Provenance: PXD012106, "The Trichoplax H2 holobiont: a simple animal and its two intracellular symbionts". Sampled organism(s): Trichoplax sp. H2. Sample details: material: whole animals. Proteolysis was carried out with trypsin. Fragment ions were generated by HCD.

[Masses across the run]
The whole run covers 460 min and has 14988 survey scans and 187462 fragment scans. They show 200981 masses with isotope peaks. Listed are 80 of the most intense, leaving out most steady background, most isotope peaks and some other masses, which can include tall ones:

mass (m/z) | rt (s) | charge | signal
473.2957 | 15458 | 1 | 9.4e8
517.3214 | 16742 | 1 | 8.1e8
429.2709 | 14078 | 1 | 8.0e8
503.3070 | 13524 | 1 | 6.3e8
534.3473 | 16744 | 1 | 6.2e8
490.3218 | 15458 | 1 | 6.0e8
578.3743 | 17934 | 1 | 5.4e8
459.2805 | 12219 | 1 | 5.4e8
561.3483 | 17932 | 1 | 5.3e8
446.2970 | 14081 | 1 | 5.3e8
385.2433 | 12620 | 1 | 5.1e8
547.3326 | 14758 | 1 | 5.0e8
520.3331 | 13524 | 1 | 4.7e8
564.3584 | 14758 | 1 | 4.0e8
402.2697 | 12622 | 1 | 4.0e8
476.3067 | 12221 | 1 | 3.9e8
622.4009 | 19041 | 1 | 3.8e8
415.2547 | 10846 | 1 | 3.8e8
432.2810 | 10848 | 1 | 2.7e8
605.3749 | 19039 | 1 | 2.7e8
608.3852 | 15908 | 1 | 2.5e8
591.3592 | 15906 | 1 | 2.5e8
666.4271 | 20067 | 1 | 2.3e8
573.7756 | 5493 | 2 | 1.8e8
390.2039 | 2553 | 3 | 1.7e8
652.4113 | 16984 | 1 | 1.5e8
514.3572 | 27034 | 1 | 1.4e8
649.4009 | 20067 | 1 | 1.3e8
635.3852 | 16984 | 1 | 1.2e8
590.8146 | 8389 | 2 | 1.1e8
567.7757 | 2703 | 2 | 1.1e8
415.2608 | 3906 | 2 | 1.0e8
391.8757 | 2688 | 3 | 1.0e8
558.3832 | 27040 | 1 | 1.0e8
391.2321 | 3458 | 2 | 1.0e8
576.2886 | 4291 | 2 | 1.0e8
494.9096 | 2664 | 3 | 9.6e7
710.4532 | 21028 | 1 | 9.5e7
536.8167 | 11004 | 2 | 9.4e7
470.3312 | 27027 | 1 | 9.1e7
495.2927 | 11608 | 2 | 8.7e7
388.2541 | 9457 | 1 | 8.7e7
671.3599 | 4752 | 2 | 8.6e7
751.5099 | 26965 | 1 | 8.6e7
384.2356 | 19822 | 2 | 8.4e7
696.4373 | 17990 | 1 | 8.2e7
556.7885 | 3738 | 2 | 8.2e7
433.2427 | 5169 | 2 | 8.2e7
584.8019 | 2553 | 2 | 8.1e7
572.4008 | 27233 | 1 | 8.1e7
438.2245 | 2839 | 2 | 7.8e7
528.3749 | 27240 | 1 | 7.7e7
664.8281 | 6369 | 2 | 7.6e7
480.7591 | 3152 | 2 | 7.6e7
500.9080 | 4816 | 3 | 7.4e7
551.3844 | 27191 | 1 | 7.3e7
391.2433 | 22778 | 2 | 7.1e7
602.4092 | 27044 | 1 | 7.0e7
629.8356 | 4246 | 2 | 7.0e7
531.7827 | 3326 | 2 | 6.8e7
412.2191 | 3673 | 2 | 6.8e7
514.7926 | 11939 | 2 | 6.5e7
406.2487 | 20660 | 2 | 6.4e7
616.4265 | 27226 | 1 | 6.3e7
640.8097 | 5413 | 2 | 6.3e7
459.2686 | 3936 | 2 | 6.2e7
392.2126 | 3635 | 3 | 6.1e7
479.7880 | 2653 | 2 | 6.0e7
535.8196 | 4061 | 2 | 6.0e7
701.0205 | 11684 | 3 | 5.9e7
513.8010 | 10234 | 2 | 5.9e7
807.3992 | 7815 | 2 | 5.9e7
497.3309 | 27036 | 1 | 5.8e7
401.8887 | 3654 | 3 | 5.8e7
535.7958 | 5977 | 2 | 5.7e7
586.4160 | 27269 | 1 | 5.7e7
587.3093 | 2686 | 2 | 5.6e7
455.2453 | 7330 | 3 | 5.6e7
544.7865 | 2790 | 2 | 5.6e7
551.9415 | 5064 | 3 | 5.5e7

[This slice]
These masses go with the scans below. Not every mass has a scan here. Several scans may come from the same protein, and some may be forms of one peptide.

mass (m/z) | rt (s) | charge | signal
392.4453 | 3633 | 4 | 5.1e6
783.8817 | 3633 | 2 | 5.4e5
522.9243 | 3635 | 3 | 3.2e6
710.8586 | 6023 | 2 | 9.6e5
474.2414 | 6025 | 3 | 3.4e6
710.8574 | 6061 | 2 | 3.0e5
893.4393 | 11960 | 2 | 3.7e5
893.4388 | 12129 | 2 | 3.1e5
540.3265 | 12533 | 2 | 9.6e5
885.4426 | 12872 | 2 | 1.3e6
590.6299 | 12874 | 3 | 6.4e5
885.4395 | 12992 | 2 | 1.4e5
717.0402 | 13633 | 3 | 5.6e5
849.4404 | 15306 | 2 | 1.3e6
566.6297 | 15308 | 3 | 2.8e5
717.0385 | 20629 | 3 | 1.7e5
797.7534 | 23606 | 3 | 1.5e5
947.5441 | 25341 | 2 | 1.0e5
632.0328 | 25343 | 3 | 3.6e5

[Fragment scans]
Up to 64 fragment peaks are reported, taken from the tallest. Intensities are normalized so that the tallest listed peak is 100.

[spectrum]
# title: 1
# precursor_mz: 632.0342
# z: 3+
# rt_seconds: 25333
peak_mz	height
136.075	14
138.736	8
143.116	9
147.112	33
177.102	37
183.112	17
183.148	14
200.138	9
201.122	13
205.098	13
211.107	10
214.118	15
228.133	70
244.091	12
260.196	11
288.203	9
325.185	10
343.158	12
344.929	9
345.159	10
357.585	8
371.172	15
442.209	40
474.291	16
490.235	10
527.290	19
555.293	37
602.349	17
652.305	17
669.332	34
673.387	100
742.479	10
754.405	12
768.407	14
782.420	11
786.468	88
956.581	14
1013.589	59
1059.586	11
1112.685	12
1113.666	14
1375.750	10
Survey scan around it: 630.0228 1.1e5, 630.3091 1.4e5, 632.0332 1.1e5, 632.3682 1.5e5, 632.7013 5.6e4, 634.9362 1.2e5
Peaks accounted for: 147.11 -> y1; 260.20 -> y2; 474.29 -> y4; 602.35 -> y5; 673.39 -> y6; 786.47 -> y7; 956.58 -> y9; 1013.59 -> y10; 228.13 -> b2; 325.19 -> b3; 669.33 -> b6; 782.42 -> b7; 211.11 -> b2-NH3; 652.31 -> b6-NH3; 200.14 -> a2; 214.12 -> VGG internal; 244.09 -> QD internal; 343.16 -> QDV internal; 345.16 -> IC[Carbamidomethyl]A internal; 371.17 -> PIC[Carbamidomethyl] internal; 442.21 -> PIC[Carbamidomethyl]A internal; 555.29 -> PIC[Carbamidomethyl]AI internal
Candidate peptides: {"LNPIC[Carbamidomethyl]AIVGGILAQDVIK": "99%"}
Source protein: THIF-type NAD/FAD binding fold domain-containing protein (TRIADDRAFT_51819, B3RKZ2, Trichoplax adhaerens)

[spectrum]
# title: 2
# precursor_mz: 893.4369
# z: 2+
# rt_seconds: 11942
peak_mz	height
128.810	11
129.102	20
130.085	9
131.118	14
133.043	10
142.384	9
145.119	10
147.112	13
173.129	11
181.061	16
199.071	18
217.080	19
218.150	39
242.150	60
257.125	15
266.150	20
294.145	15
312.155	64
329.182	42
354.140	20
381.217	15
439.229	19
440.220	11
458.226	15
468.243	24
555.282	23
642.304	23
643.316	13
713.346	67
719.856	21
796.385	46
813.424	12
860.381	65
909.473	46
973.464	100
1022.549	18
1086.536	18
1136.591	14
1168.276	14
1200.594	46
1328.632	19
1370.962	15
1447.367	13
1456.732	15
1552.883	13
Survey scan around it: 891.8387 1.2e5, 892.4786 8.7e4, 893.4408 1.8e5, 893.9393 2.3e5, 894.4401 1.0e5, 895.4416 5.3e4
Peaks accounted for: 147.11 -> y1; 218.15 -> y2; 381.22 -> y3; 468.24 -> y4; 555.28 -> y5; 642.30 -> y6; 713.35 -> y7; 860.38 -> y8; 973.46 -> y9; 1086.54 -> y10; 1200.59 -> y11; 1328.63 -> y12; 1456.73 -> y13; 217.08 -> b2; 458.23 -> b4; 813.42 -> b7; 129.10 -> y1-H2O; 130.09 -> y1-NH3; 1022.55 -> y10-CH4SO; 1136.59 -> y11-CH4SO; 719.86 -> y13-H2O++; 199.07 -> b2-H2O; 312.16 -> b3-H2O; 440.22 -> b4-H2O; 796.39 -> b7-NH3; 909.47 -> b8-NH3; 242.15 -> LQ internal; 257.13 -> QQ internal; 329.18 -> SLQ internal
Candidate peptides: {"ESLQQNILM[Oxidation]ASSSYAK": "99%"}
Source protein: SCP domain-containing protein (TRIADDRAFT_17540, B3SDH8, Trichoplax adhaerens)

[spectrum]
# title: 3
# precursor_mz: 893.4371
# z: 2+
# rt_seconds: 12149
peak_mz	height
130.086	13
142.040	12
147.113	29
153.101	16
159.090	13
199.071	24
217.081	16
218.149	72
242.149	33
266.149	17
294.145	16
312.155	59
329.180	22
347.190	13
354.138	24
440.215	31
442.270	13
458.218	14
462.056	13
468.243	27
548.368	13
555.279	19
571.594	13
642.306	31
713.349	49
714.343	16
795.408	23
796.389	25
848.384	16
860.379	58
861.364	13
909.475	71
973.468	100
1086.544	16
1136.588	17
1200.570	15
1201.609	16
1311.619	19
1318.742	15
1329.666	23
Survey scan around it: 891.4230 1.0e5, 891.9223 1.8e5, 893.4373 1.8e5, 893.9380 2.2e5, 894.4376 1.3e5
The same precursor as scan 2, but 3 min later. The peaks in common include that scan's y4, y5, y6, y7, y8, y9, y10 and y11.
Peaks accounted for: 147.11 -> y1; 218.15 -> y2; 468.24 -> y4; 555.28 -> y5; 642.31 -> y6; 713.35 -> y7; 860.38 -> y8; 973.47 -> y9; 1086.54 -> y10; 1200.57 -> y11; 217.08 -> b2; 458.22 -> b4; 130.09 -> y1-NH3; 1136.59 -> y11-CH4SO; 1311.62 -> y12-NH3; 199.07 -> b2-H2O; 312.16 -> b3-H2O; 440.22 -> b4-H2O; 795.41 -> b7-H2O; 796.39 -> b7-NH3; 909.48 -> b8-NH3; 242.15 -> LQ internal; 329.18 -> SLQ internal
Candidate peptides: {"ESLQQNILM[Oxidation]ASSSYAK": "99%"}
Source protein: SCP domain-containing protein (TRIADDRAFT_17540, B3SDH8, Trichoplax adhaerens)

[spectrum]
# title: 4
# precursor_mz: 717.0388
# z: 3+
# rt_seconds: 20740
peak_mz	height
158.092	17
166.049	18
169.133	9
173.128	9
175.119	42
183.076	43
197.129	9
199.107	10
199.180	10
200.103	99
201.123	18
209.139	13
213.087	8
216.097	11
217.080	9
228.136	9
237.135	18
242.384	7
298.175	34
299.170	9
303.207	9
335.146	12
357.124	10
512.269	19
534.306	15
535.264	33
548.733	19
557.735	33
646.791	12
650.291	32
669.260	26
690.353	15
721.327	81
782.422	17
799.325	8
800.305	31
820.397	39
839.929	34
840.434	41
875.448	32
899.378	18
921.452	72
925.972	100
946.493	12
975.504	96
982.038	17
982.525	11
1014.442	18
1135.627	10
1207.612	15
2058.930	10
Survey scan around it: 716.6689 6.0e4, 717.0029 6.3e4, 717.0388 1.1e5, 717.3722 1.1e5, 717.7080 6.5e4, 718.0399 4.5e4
Peaks accounted for: 175.12 -> y1; 534.31 -> y4; 512.27 -> y8++; 690.35 -> y11++; 782.42 -> y13++; 839.93 -> y14++; 875.45 -> y15++; 925.97 -> y16++; 975.50 -> y17++; 200.10 -> b2; 299.17 -> b3; 158.09 -> y1-NH3; 183.08 -> b2-NH3; 169.13 -> PV-CO internal; 173.13 -> VT-CO internal; 197.13 -> PV internal; 201.12 -> VT internal; 840.43 -> y14++ 13C
Candidate peptides: {"AQVTADAILQDGRFEYPVR": "99%"}
Source protein: SCP domain-containing protein (TRIADDRAFT_17540, B3SDH8, Trichoplax adhaerens)

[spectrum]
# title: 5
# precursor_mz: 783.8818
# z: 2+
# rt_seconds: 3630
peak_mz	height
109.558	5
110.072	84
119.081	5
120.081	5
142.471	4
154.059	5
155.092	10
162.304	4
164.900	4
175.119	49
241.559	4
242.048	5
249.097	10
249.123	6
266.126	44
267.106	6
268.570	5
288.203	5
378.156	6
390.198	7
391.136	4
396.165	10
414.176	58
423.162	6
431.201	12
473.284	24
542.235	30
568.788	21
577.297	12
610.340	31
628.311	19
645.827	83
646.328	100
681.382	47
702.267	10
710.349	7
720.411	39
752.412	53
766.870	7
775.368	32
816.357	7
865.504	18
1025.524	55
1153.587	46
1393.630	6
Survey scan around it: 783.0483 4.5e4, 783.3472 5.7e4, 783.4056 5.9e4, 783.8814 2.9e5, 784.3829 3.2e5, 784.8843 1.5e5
Peaks accounted for: 175.12 -> y1; 288.20 -> y2; 473.28 -> y4; 610.34 -> y5; 681.38 -> y6; 752.41 -> y7; 865.50 -> y8; 1025.52 -> y9; 1153.59 -> y10; 577.30 -> y10++; 645.83 -> y11++; 710.35 -> y12++; 414.18 -> b3; 542.24 -> b4; 702.27 -> b5; 568.79 -> y10-NH3++; 396.17 -> b3-H2O; 249.12 -> a2; 775.37 -> parent-NH3++; 266.13 -> HQ internal; 110.07 -> immonium H; 120.08 -> immonium F; 646.33 -> y11++ 13C
Candidate peptides: {"FEHQC[Carbamidomethyl]LAAHNALR": "99%"}
Source protein: SCP domain-containing protein (TRIADDRAFT_17540, B3SDH8, Trichoplax adhaerens)

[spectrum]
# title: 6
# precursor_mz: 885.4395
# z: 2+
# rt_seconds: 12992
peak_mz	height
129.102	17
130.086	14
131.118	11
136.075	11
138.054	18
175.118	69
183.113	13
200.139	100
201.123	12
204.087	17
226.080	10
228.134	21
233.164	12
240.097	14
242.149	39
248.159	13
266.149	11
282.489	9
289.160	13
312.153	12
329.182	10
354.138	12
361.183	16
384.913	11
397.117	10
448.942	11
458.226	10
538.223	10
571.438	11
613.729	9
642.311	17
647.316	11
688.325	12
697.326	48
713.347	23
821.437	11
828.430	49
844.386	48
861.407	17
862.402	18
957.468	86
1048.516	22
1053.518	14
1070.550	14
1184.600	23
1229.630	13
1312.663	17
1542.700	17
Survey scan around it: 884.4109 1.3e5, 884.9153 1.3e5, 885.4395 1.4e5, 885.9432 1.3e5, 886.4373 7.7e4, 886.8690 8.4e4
Relative to scan 2, this peptide measures about 15.99 Da lighter. The peaks in common include scan 2's b4, y6 and y7. Shifted by that mass: that scan's y8 to 844.39, y9 to 957.47, y10 to 1070.55, y11 to 1184.60, y12 to 1312.66.
Peaks accounted for: 642.31 -> y6; 713.35 -> y7; 844.39 -> y8; 957.47 -> y9; 1070.55 -> y10; 1184.60 -> y11; 1312.66 -> y12; 458.23 -> b4; 129.10 -> y1-H2O; 130.09 -> y1-NH3; 200.14 -> y2-H2O; 201.12 -> y2-NH3; 1053.52 -> y10-NH3; 312.15 -> b3-H2O; 329.18 -> SLQ internal; 136.08 -> immonium Y
Candidate peptides: {"ESLQQNILMASSSYAK": "90%"}
Source protein: SCP domain-containing protein (TRIADDRAFT_17540, B3SDH8, Trichoplax adhaerens)

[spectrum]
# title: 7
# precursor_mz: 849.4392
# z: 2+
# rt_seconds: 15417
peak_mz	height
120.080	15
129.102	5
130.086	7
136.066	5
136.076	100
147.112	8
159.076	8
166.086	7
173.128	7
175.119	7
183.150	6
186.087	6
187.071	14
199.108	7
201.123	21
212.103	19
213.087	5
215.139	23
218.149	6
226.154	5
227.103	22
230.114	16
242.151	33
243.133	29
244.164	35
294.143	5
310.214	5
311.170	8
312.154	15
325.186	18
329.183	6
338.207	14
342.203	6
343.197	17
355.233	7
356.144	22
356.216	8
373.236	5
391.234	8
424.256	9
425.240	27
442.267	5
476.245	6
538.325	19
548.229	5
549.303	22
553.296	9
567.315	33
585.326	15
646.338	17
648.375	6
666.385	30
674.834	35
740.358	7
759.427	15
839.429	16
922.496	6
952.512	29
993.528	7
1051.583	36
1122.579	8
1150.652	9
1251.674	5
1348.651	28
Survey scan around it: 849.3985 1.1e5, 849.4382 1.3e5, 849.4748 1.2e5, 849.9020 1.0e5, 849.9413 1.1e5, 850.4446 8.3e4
Peaks accounted for: 147.11 -> y1; 244.16 -> y2; 391.23 -> y3; 740.36 -> y6; 839.43 -> y7; 952.51 -> y8; 1051.58 -> y9; 1150.65 -> y10; 159.08 -> b2; 548.23 -> b6; 129.10 -> y1-H2O; 130.09 -> y1-NH3; 226.15 -> y2-H2O; 567.32 -> y10-NH3++; 120.08 -> immonium F; 136.08 -> immonium Y
Candidate peptides: {"ASSSNTVVIVADYFPK": "99%"}
Source protein: SCP domain-containing protein (TRIADDRAFT_17540, B3SDH8, Trichoplax adhaerens)

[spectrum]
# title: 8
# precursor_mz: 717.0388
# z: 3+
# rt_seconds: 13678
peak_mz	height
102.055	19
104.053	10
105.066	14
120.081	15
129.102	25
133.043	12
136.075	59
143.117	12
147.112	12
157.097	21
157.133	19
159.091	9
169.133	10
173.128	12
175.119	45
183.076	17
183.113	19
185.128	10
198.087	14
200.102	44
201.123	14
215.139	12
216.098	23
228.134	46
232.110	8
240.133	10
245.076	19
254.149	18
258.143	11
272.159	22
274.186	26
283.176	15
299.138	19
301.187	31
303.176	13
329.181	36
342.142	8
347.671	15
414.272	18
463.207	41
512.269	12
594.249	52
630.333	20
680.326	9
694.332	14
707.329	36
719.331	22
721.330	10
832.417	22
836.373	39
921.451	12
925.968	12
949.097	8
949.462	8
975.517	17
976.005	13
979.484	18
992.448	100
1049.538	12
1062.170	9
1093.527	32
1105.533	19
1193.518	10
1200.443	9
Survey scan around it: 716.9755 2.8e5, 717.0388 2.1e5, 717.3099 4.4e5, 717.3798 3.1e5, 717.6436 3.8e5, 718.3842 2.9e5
Same precursor as scan 4, but 118 min earlier. Shared peaks include that scan's b2, y1, y8++ and y16++.
Peaks accounted for: 175.12 -> y1; 274.19 -> y2; 512.27 -> y8++; 925.97 -> y16++; 200.10 -> b2; 183.08 -> b2-NH3; 979.48 -> b18-NH3++; 254.15 -> VTA-H2O internal; 272.16 -> VTA internal; 329.18 -> QVT internal; 102.06 -> immonium E; 120.08 -> immonium F; 136.08 -> immonium Y
Candidate peptides: {"AQVTADAILQDGRFEYPVR": "90%"}
Source protein: SCP domain-containing protein (TRIADDRAFT_17540, B3SDH8, Trichoplax adhaerens)
Probably mixed in: YYGGNQC[Carbamidomethyl]IDEIELMC[Carbamidomethyl]QR (3+, m/z 716.98): 303.18 -> y2; 463.21 -> y3; 594.25 -> y4; 707.33 -> y5; 836.37 -> y6; 1193.52 -> y9

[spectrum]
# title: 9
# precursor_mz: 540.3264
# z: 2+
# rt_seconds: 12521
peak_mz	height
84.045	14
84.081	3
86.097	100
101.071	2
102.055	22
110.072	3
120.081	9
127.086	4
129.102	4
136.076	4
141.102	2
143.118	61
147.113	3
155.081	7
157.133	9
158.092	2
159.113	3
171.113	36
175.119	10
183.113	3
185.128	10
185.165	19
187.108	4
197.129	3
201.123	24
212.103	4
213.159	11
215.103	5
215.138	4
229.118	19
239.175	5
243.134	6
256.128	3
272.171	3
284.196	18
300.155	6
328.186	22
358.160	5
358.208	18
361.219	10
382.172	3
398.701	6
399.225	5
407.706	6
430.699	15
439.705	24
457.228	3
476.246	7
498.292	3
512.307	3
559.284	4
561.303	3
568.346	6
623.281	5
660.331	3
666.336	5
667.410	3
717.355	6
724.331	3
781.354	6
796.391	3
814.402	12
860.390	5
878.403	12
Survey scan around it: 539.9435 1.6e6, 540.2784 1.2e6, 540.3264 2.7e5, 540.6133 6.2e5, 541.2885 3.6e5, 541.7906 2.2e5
Peaks accounted for: 147.11 -> y1; 358.21 -> y3; 568.35 -> y5; 667.41 -> y6; 185.13 -> b2; 512.31 -> b5; 129.10 -> y1-H2O; 157.13 -> a2; 300.16 -> ALD internal; 328.19 -> LDV internal; 399.23 -> ALDV internal; 84.08 -> immonium K-NH3; 86.10 -> immonium L/I
Candidate peptides: {"LALDVPIPNK": "99%"}
Source protein: N-acetyltransferase domain-containing protein (TRIADDRAFT_62132, B3SCX7, Trichoplax adhaerens)
Probably mixed in: AVLVDLEPGTM[Oxidation]DSVR (3+, m/z 539.94): 171.11 -> b2; 175.12 -> y1; 284.20 -> b3; 361.22 -> y3; 476.25 -> y4; 498.29 -> b5; 623.28 -> y5; 724.33 -> y6; 781.35 -> y7; 878.40 -> y8

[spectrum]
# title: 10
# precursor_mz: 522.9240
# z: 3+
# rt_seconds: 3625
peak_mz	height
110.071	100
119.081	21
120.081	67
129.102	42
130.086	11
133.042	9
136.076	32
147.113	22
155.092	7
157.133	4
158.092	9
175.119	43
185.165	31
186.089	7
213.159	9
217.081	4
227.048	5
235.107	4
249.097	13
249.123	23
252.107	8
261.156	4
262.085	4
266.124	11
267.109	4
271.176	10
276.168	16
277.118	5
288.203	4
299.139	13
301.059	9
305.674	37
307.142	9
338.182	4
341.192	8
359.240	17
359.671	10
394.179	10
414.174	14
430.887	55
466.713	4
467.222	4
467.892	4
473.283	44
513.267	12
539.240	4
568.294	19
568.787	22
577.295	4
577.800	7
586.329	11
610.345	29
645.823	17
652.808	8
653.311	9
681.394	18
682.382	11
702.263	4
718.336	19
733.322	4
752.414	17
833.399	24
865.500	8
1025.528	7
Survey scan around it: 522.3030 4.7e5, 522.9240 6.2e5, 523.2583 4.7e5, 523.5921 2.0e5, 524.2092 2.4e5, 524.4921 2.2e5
Same neutral mass as scan 5, in a different charge state and at about the same time. Shared peaks include scan 5's y2, y4, y5, y7, y8, y9, y10++ and y11++.
Peaks accounted for: 175.12 -> y1; 288.20 -> y2; 359.24 -> y3; 473.28 -> y4; 610.35 -> y5; 305.67 -> y5++; 341.19 -> y6++; 752.41 -> y7; 865.50 -> y8; 1025.53 -> y9; 513.27 -> y9++; 577.30 -> y10++; 645.82 -> y11++; 430.89 -> y11+++; 277.12 -> b2; 414.17 -> b3; 702.26 -> b5; 158.09 -> y1-NH3; 271.18 -> y2-NH3; 568.79 -> y10-NH3++; 249.12 -> a2; 249.10 -> EH-H2O internal; 252.11 -> HN internal; 266.12 -> HQ internal; 267.11 -> EH internal; 394.18 -> AAHN internal; 539.24 -> HQC[Carbamidomethyl]L internal; 110.07 -> immonium H; 120.08 -> immonium F; 133.04 -> immonium C(cam)
Candidate peptides: {"FEHQC[Carbamidomethyl]LAAHNALR": "99%"}
Source protein: SCP domain-containing protein (TRIADDRAFT_17540, B3SDH8, Trichoplax adhaerens)

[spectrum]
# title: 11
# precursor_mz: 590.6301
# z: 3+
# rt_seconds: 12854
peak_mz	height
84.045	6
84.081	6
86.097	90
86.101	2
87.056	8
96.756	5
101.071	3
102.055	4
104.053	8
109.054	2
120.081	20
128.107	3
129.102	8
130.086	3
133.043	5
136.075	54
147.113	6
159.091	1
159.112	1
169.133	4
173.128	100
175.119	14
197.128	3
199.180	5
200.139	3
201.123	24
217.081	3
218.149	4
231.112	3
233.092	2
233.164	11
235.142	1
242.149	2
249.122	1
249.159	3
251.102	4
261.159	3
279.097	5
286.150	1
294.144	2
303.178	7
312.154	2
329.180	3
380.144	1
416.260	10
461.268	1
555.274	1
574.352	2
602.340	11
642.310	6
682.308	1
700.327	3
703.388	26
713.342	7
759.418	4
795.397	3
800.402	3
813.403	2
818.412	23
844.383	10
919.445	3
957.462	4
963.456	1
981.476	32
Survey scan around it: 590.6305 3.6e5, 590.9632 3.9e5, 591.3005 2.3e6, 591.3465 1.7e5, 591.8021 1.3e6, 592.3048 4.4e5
The same neutral mass as scan 6, in a different charge state, but 2 min earlier. Recurring here: that scan's y6, y7, y8 and y9.
Peaks accounted for: 147.11 -> y1; 218.15 -> y2; 555.27 -> y5; 642.31 -> y6; 713.34 -> y7; 844.38 -> y8; 957.46 -> y9; 217.08 -> b2; 700.33 -> b6; 813.40 -> b7; 129.10 -> y1-H2O; 130.09 -> y1-NH3; 200.14 -> y2-H2O; 201.12 -> y2-NH3; 312.15 -> b3-H2O; 682.31 -> b6-H2O; 795.40 -> b7-H2O; 102.06 -> a1; 329.18 -> SLQ internal; 84.05 -> immonium E-H2O; 84.08 -> immonium K-NH3; 86.10 -> immonium L/I; 87.06 -> immonium N; 101.07 -> immonium Q; 104.05 -> immonium M; 136.08 -> immonium Y
Candidate peptides: {"ESLQQNILMASSSYAK": "99%"}
Source protein: SCP domain-containing protein (TRIADDRAFT_17540, B3SDH8, Trichoplax adhaerens)
Probably mixed in: SLYDTWLQR (2+, m/z 591.30): 175.12 -> y1; 303.18 -> y2; 416.26 -> y3; 602.34 -> y4; 703.39 -> y5; 818.41 -> y6; 981.48 -> y7

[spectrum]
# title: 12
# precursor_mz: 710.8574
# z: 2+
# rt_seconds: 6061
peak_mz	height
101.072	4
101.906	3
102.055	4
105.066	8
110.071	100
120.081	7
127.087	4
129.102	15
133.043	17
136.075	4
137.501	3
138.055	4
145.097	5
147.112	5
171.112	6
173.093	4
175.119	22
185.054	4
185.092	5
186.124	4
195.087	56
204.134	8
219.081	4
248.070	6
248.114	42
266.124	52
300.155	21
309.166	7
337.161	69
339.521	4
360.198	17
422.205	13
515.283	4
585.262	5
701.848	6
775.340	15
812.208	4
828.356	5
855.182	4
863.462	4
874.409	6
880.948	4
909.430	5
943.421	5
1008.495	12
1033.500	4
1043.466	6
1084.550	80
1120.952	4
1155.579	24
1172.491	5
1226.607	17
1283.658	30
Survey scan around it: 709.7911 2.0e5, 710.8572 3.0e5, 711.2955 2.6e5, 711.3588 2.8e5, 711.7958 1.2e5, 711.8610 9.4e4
Peaks accounted for: 175.12 -> y1; 360.20 -> y3; 775.34 -> y6; 874.41 -> y7; 1084.55 -> y9; 1155.58 -> y10; 1283.66 -> y12; 195.09 -> b2; 266.12 -> b3; 337.16 -> b4; 248.11 -> b3-H2O; 309.17 -> a4; 701.85 -> parent-H2O++; 110.07 -> immonium H
Candidate peptides: {"HGAAPLVWNDNAR": "99%"}
Source protein: SCP domain-containing protein (TRIADDRAFT_17540, B3SDH8, Trichoplax adhaerens)

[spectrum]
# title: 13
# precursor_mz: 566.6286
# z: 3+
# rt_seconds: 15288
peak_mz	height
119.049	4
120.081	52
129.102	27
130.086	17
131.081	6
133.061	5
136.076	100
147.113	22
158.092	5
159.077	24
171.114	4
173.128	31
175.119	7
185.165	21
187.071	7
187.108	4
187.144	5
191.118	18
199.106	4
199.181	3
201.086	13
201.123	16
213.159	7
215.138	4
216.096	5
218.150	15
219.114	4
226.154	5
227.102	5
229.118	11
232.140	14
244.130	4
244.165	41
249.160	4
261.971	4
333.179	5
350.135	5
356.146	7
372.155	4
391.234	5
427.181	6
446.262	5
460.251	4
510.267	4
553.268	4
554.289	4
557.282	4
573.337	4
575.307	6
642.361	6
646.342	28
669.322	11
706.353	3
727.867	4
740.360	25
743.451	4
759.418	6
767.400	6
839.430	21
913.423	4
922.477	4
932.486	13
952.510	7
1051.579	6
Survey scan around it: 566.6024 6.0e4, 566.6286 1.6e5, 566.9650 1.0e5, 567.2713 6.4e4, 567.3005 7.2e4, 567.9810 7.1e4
The same neutral mass as scan 7, at another charge, but 2 min earlier. Shared peaks include scan 7's b2, y1, y2, y3, y6, y7, y8 and y9.
Peaks accounted for: 147.11 -> y1; 244.17 -> y2; 391.23 -> y3; 669.32 -> y5; 740.36 -> y6; 839.43 -> y7; 952.51 -> y8; 1051.58 -> y9; 159.08 -> b2; 129.10 -> y1-H2O; 130.09 -> y1-NH3; 226.15 -> y2-H2O; 131.08 -> a2; 171.11 -> VA internal; 173.13 -> TV-CO internal; 185.17 -> VI-CO internal; 187.07 -> AD internal; 201.12 -> TV internal; 213.16 -> VI internal; 216.10 -> NT internal; 350.14 -> ADY internal; 120.08 -> immonium F; 136.08 -> immonium Y
Candidate peptides: {"ASSSNTVVIVADYFPK": "99%"}
Source protein: SCP domain-containing protein (TRIADDRAFT_17540, B3SDH8, Trichoplax adhaerens)

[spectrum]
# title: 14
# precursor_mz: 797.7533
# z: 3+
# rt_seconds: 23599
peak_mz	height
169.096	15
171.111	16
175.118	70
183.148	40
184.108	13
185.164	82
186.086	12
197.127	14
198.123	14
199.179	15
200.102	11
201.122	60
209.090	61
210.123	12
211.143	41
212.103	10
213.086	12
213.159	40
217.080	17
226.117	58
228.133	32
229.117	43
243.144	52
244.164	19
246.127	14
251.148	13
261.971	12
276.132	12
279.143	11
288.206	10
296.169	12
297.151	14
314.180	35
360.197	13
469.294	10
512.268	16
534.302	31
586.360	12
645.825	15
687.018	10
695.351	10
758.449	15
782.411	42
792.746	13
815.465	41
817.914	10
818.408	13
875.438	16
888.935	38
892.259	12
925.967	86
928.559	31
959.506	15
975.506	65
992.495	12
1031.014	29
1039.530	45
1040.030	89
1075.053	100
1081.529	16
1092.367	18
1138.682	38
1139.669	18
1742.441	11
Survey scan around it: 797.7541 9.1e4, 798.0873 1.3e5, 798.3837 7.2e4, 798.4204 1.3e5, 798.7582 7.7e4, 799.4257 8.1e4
Compared with scan 4, the neutral mass is about 242.14 Da heavier. Shared peaks include scan 4's y1, y4, y8++, y13++, y15++, y16++ and y17++.
Peaks accounted for: 175.12 -> y1; 534.30 -> y4; 512.27 -> y8++; 782.41 -> y13++; 875.44 -> y15++; 925.97 -> y16++; 975.51 -> y17++; 1039.53 -> y18++; 1075.05 -> y19++; 243.14 -> b2; 314.18 -> b3; 1031.01 -> y18-NH3++; 226.12 -> b2-NH3; 296.17 -> b3-H2O; 297.15 -> b3-NH3; 1040.03 -> y18++ 13C
Candidate peptides: {"NKAQVTADAILQDGRFEYPVR": "90%"}
Source protein: SCP domain-containing protein (TRIADDRAFT_17540, B3SDH8, Trichoplax adhaerens)

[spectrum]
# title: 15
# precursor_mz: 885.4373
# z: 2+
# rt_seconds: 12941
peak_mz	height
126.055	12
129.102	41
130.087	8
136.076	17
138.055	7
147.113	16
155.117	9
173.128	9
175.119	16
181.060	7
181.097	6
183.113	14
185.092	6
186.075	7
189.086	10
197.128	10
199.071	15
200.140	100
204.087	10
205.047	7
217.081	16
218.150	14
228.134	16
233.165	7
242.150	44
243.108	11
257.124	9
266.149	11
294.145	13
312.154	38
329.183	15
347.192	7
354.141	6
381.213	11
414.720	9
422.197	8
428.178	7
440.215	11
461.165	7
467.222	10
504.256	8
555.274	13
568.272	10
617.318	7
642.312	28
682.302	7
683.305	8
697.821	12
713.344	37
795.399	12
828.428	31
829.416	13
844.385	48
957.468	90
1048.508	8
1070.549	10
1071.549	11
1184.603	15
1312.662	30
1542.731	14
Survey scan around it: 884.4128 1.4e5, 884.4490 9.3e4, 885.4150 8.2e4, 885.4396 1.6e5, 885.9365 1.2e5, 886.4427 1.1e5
Same precursor as scan 6. Shared peaks include scan 6's y6, y7, y8, y9, y10, y11 and y12.
Peaks accounted for: 147.11 -> y1; 218.15 -> y2; 381.21 -> y3; 555.27 -> y5; 642.31 -> y6; 713.34 -> y7; 844.39 -> y8; 957.47 -> y9; 1070.55 -> y10; 1184.60 -> y11; 1312.66 -> y12; 217.08 -> b2; 129.10 -> y1-H2O; 130.09 -> y1-NH3; 200.14 -> y2-H2O; 199.07 -> b2-H2O; 312.15 -> b3-H2O; 440.22 -> b4-H2O; 568.27 -> b5-H2O; 683.31 -> b6-NH3; 795.40 -> b7-H2O; 189.09 -> a2; 228.13 -> NI internal; 242.15 -> LQ internal; 243.11 -> QN internal; 257.12 -> QQ internal; 329.18 -> SLQ internal; 136.08 -> immonium Y; 1071.55 -> y10 13C
Candidate peptides: {"ESLQQNILMASSSYAK": "99%"}
Source protein: SCP domain-containing protein (TRIADDRAFT_17540, B3SDH8, Trichoplax adhaerens)

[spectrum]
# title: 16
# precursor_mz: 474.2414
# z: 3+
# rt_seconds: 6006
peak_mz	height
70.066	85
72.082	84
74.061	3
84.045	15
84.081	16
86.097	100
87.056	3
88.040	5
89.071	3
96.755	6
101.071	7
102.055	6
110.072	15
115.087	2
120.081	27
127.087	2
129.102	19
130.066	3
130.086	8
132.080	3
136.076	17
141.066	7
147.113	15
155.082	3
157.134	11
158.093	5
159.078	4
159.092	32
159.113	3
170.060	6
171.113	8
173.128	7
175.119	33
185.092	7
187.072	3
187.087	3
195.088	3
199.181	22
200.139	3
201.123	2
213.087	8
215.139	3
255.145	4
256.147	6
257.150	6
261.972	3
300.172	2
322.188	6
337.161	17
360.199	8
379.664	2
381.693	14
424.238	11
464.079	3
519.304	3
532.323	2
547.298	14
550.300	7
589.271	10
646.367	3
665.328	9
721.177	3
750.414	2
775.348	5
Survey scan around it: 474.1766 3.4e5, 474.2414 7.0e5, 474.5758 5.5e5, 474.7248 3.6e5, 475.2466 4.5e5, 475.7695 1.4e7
Same neutral mass as scan 12, at another charge. Shared peaks include scan 12's b2, b4, y1, y3 and y6.
Peaks accounted for: 175.12 -> y1; 360.20 -> y3; 589.27 -> y5; 775.35 -> y6; 195.09 -> b2; 337.16 -> b4; 547.30 -> b6; 646.37 -> b7; 158.09 -> y1-NH3; 379.66 -> y6-NH3++; 519.30 -> a6; 70.07 -> immonium P; 72.08 -> immonium V; 86.10 -> immonium L/I; 87.06 -> immonium N; 88.04 -> immonium D; 110.07 -> immonium H; 159.09 -> immonium W
Candidate peptides: {"HGAAPLVWNDNAR": "99%"}
Source protein: SCP domain-containing protein (TRIADDRAFT_17540, B3SDH8, Trichoplax adhaerens)

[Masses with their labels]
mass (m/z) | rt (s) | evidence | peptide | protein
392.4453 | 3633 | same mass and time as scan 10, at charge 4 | FEHQC[Carbamidomethyl]LAAHNALR | SCP domain-containing protein (B3SDH8)
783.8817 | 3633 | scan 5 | FEHQC[Carbamidomethyl]LAAHNALR | SCP domain-containing protein (B3SDH8)
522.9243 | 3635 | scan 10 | FEHQC[Carbamidomethyl]LAAHNALR | SCP domain-containing protein (B3SDH8)
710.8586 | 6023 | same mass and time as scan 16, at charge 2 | HGAAPLVWNDNAR | SCP domain-containing protein (B3SDH8)
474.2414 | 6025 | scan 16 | HGAAPLVWNDNAR | SCP domain-containing protein (B3SDH8)
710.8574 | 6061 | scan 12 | HGAAPLVWNDNAR | SCP domain-containing protein (B3SDH8)
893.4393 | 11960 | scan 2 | ESLQQNILM[Oxidation]ASSSYAK | SCP domain-containing protein (B3SDH8)
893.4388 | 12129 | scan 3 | ESLQQNILM[Oxidation]ASSSYAK | SCP domain-containing protein (B3SDH8)
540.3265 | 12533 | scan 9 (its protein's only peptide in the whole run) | LALDVPIPNK | N-acetyltransferase domain-containing protein (B3SCX7) (rests on one peptide)
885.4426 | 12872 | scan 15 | ESLQQNILMASSSYAK | SCP domain-containing protein (B3SDH8)
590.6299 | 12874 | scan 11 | ESLQQNILMASSSYAK | SCP domain-containing protein (B3SDH8)
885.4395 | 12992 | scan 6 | ESLQQNILMASSSYAK | SCP domain-containing protein (B3SDH8)
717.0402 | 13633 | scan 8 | AQVTADAILQDGRFEYPVR | SCP domain-containing protein (B3SDH8)
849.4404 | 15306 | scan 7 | ASSSNTVVIVADYFPK | SCP domain-containing protein (B3SDH8)
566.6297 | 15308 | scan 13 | ASSSNTVVIVADYFPK | SCP domain-containing protein (B3SDH8)
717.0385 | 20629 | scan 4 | AQVTADAILQDGRFEYPVR | SCP domain-containing protein (B3SDH8)
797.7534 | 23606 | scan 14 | NKAQVTADAILQDGRFEYPVR | SCP domain-containing protein (B3SDH8)
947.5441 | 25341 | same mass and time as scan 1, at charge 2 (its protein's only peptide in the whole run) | LNPIC[Carbamidomethyl]AIVGGILAQDVIK | THIF-type NAD/FAD binding fold domain-containing protein (B3RKZ2) (rests on one peptide)
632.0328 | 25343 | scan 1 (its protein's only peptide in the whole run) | LNPIC[Carbamidomethyl]AIVGGILAQDVIK | THIF-type NAD/FAD binding fold domain-containing protein (B3RKZ2) (rests on one peptide)

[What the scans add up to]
- Scans 2, 3, 4, 5, 6, 7, 8, 10, 11, 12, 13, 14, 15 and 16: 6 peptides of SCP domain-containing protein (TRIADDRAFT_17540, B3SDH8, Trichoplax adhaerens). These scans cover residues 2-14, 17-66 and 114-129 of its 142 residues.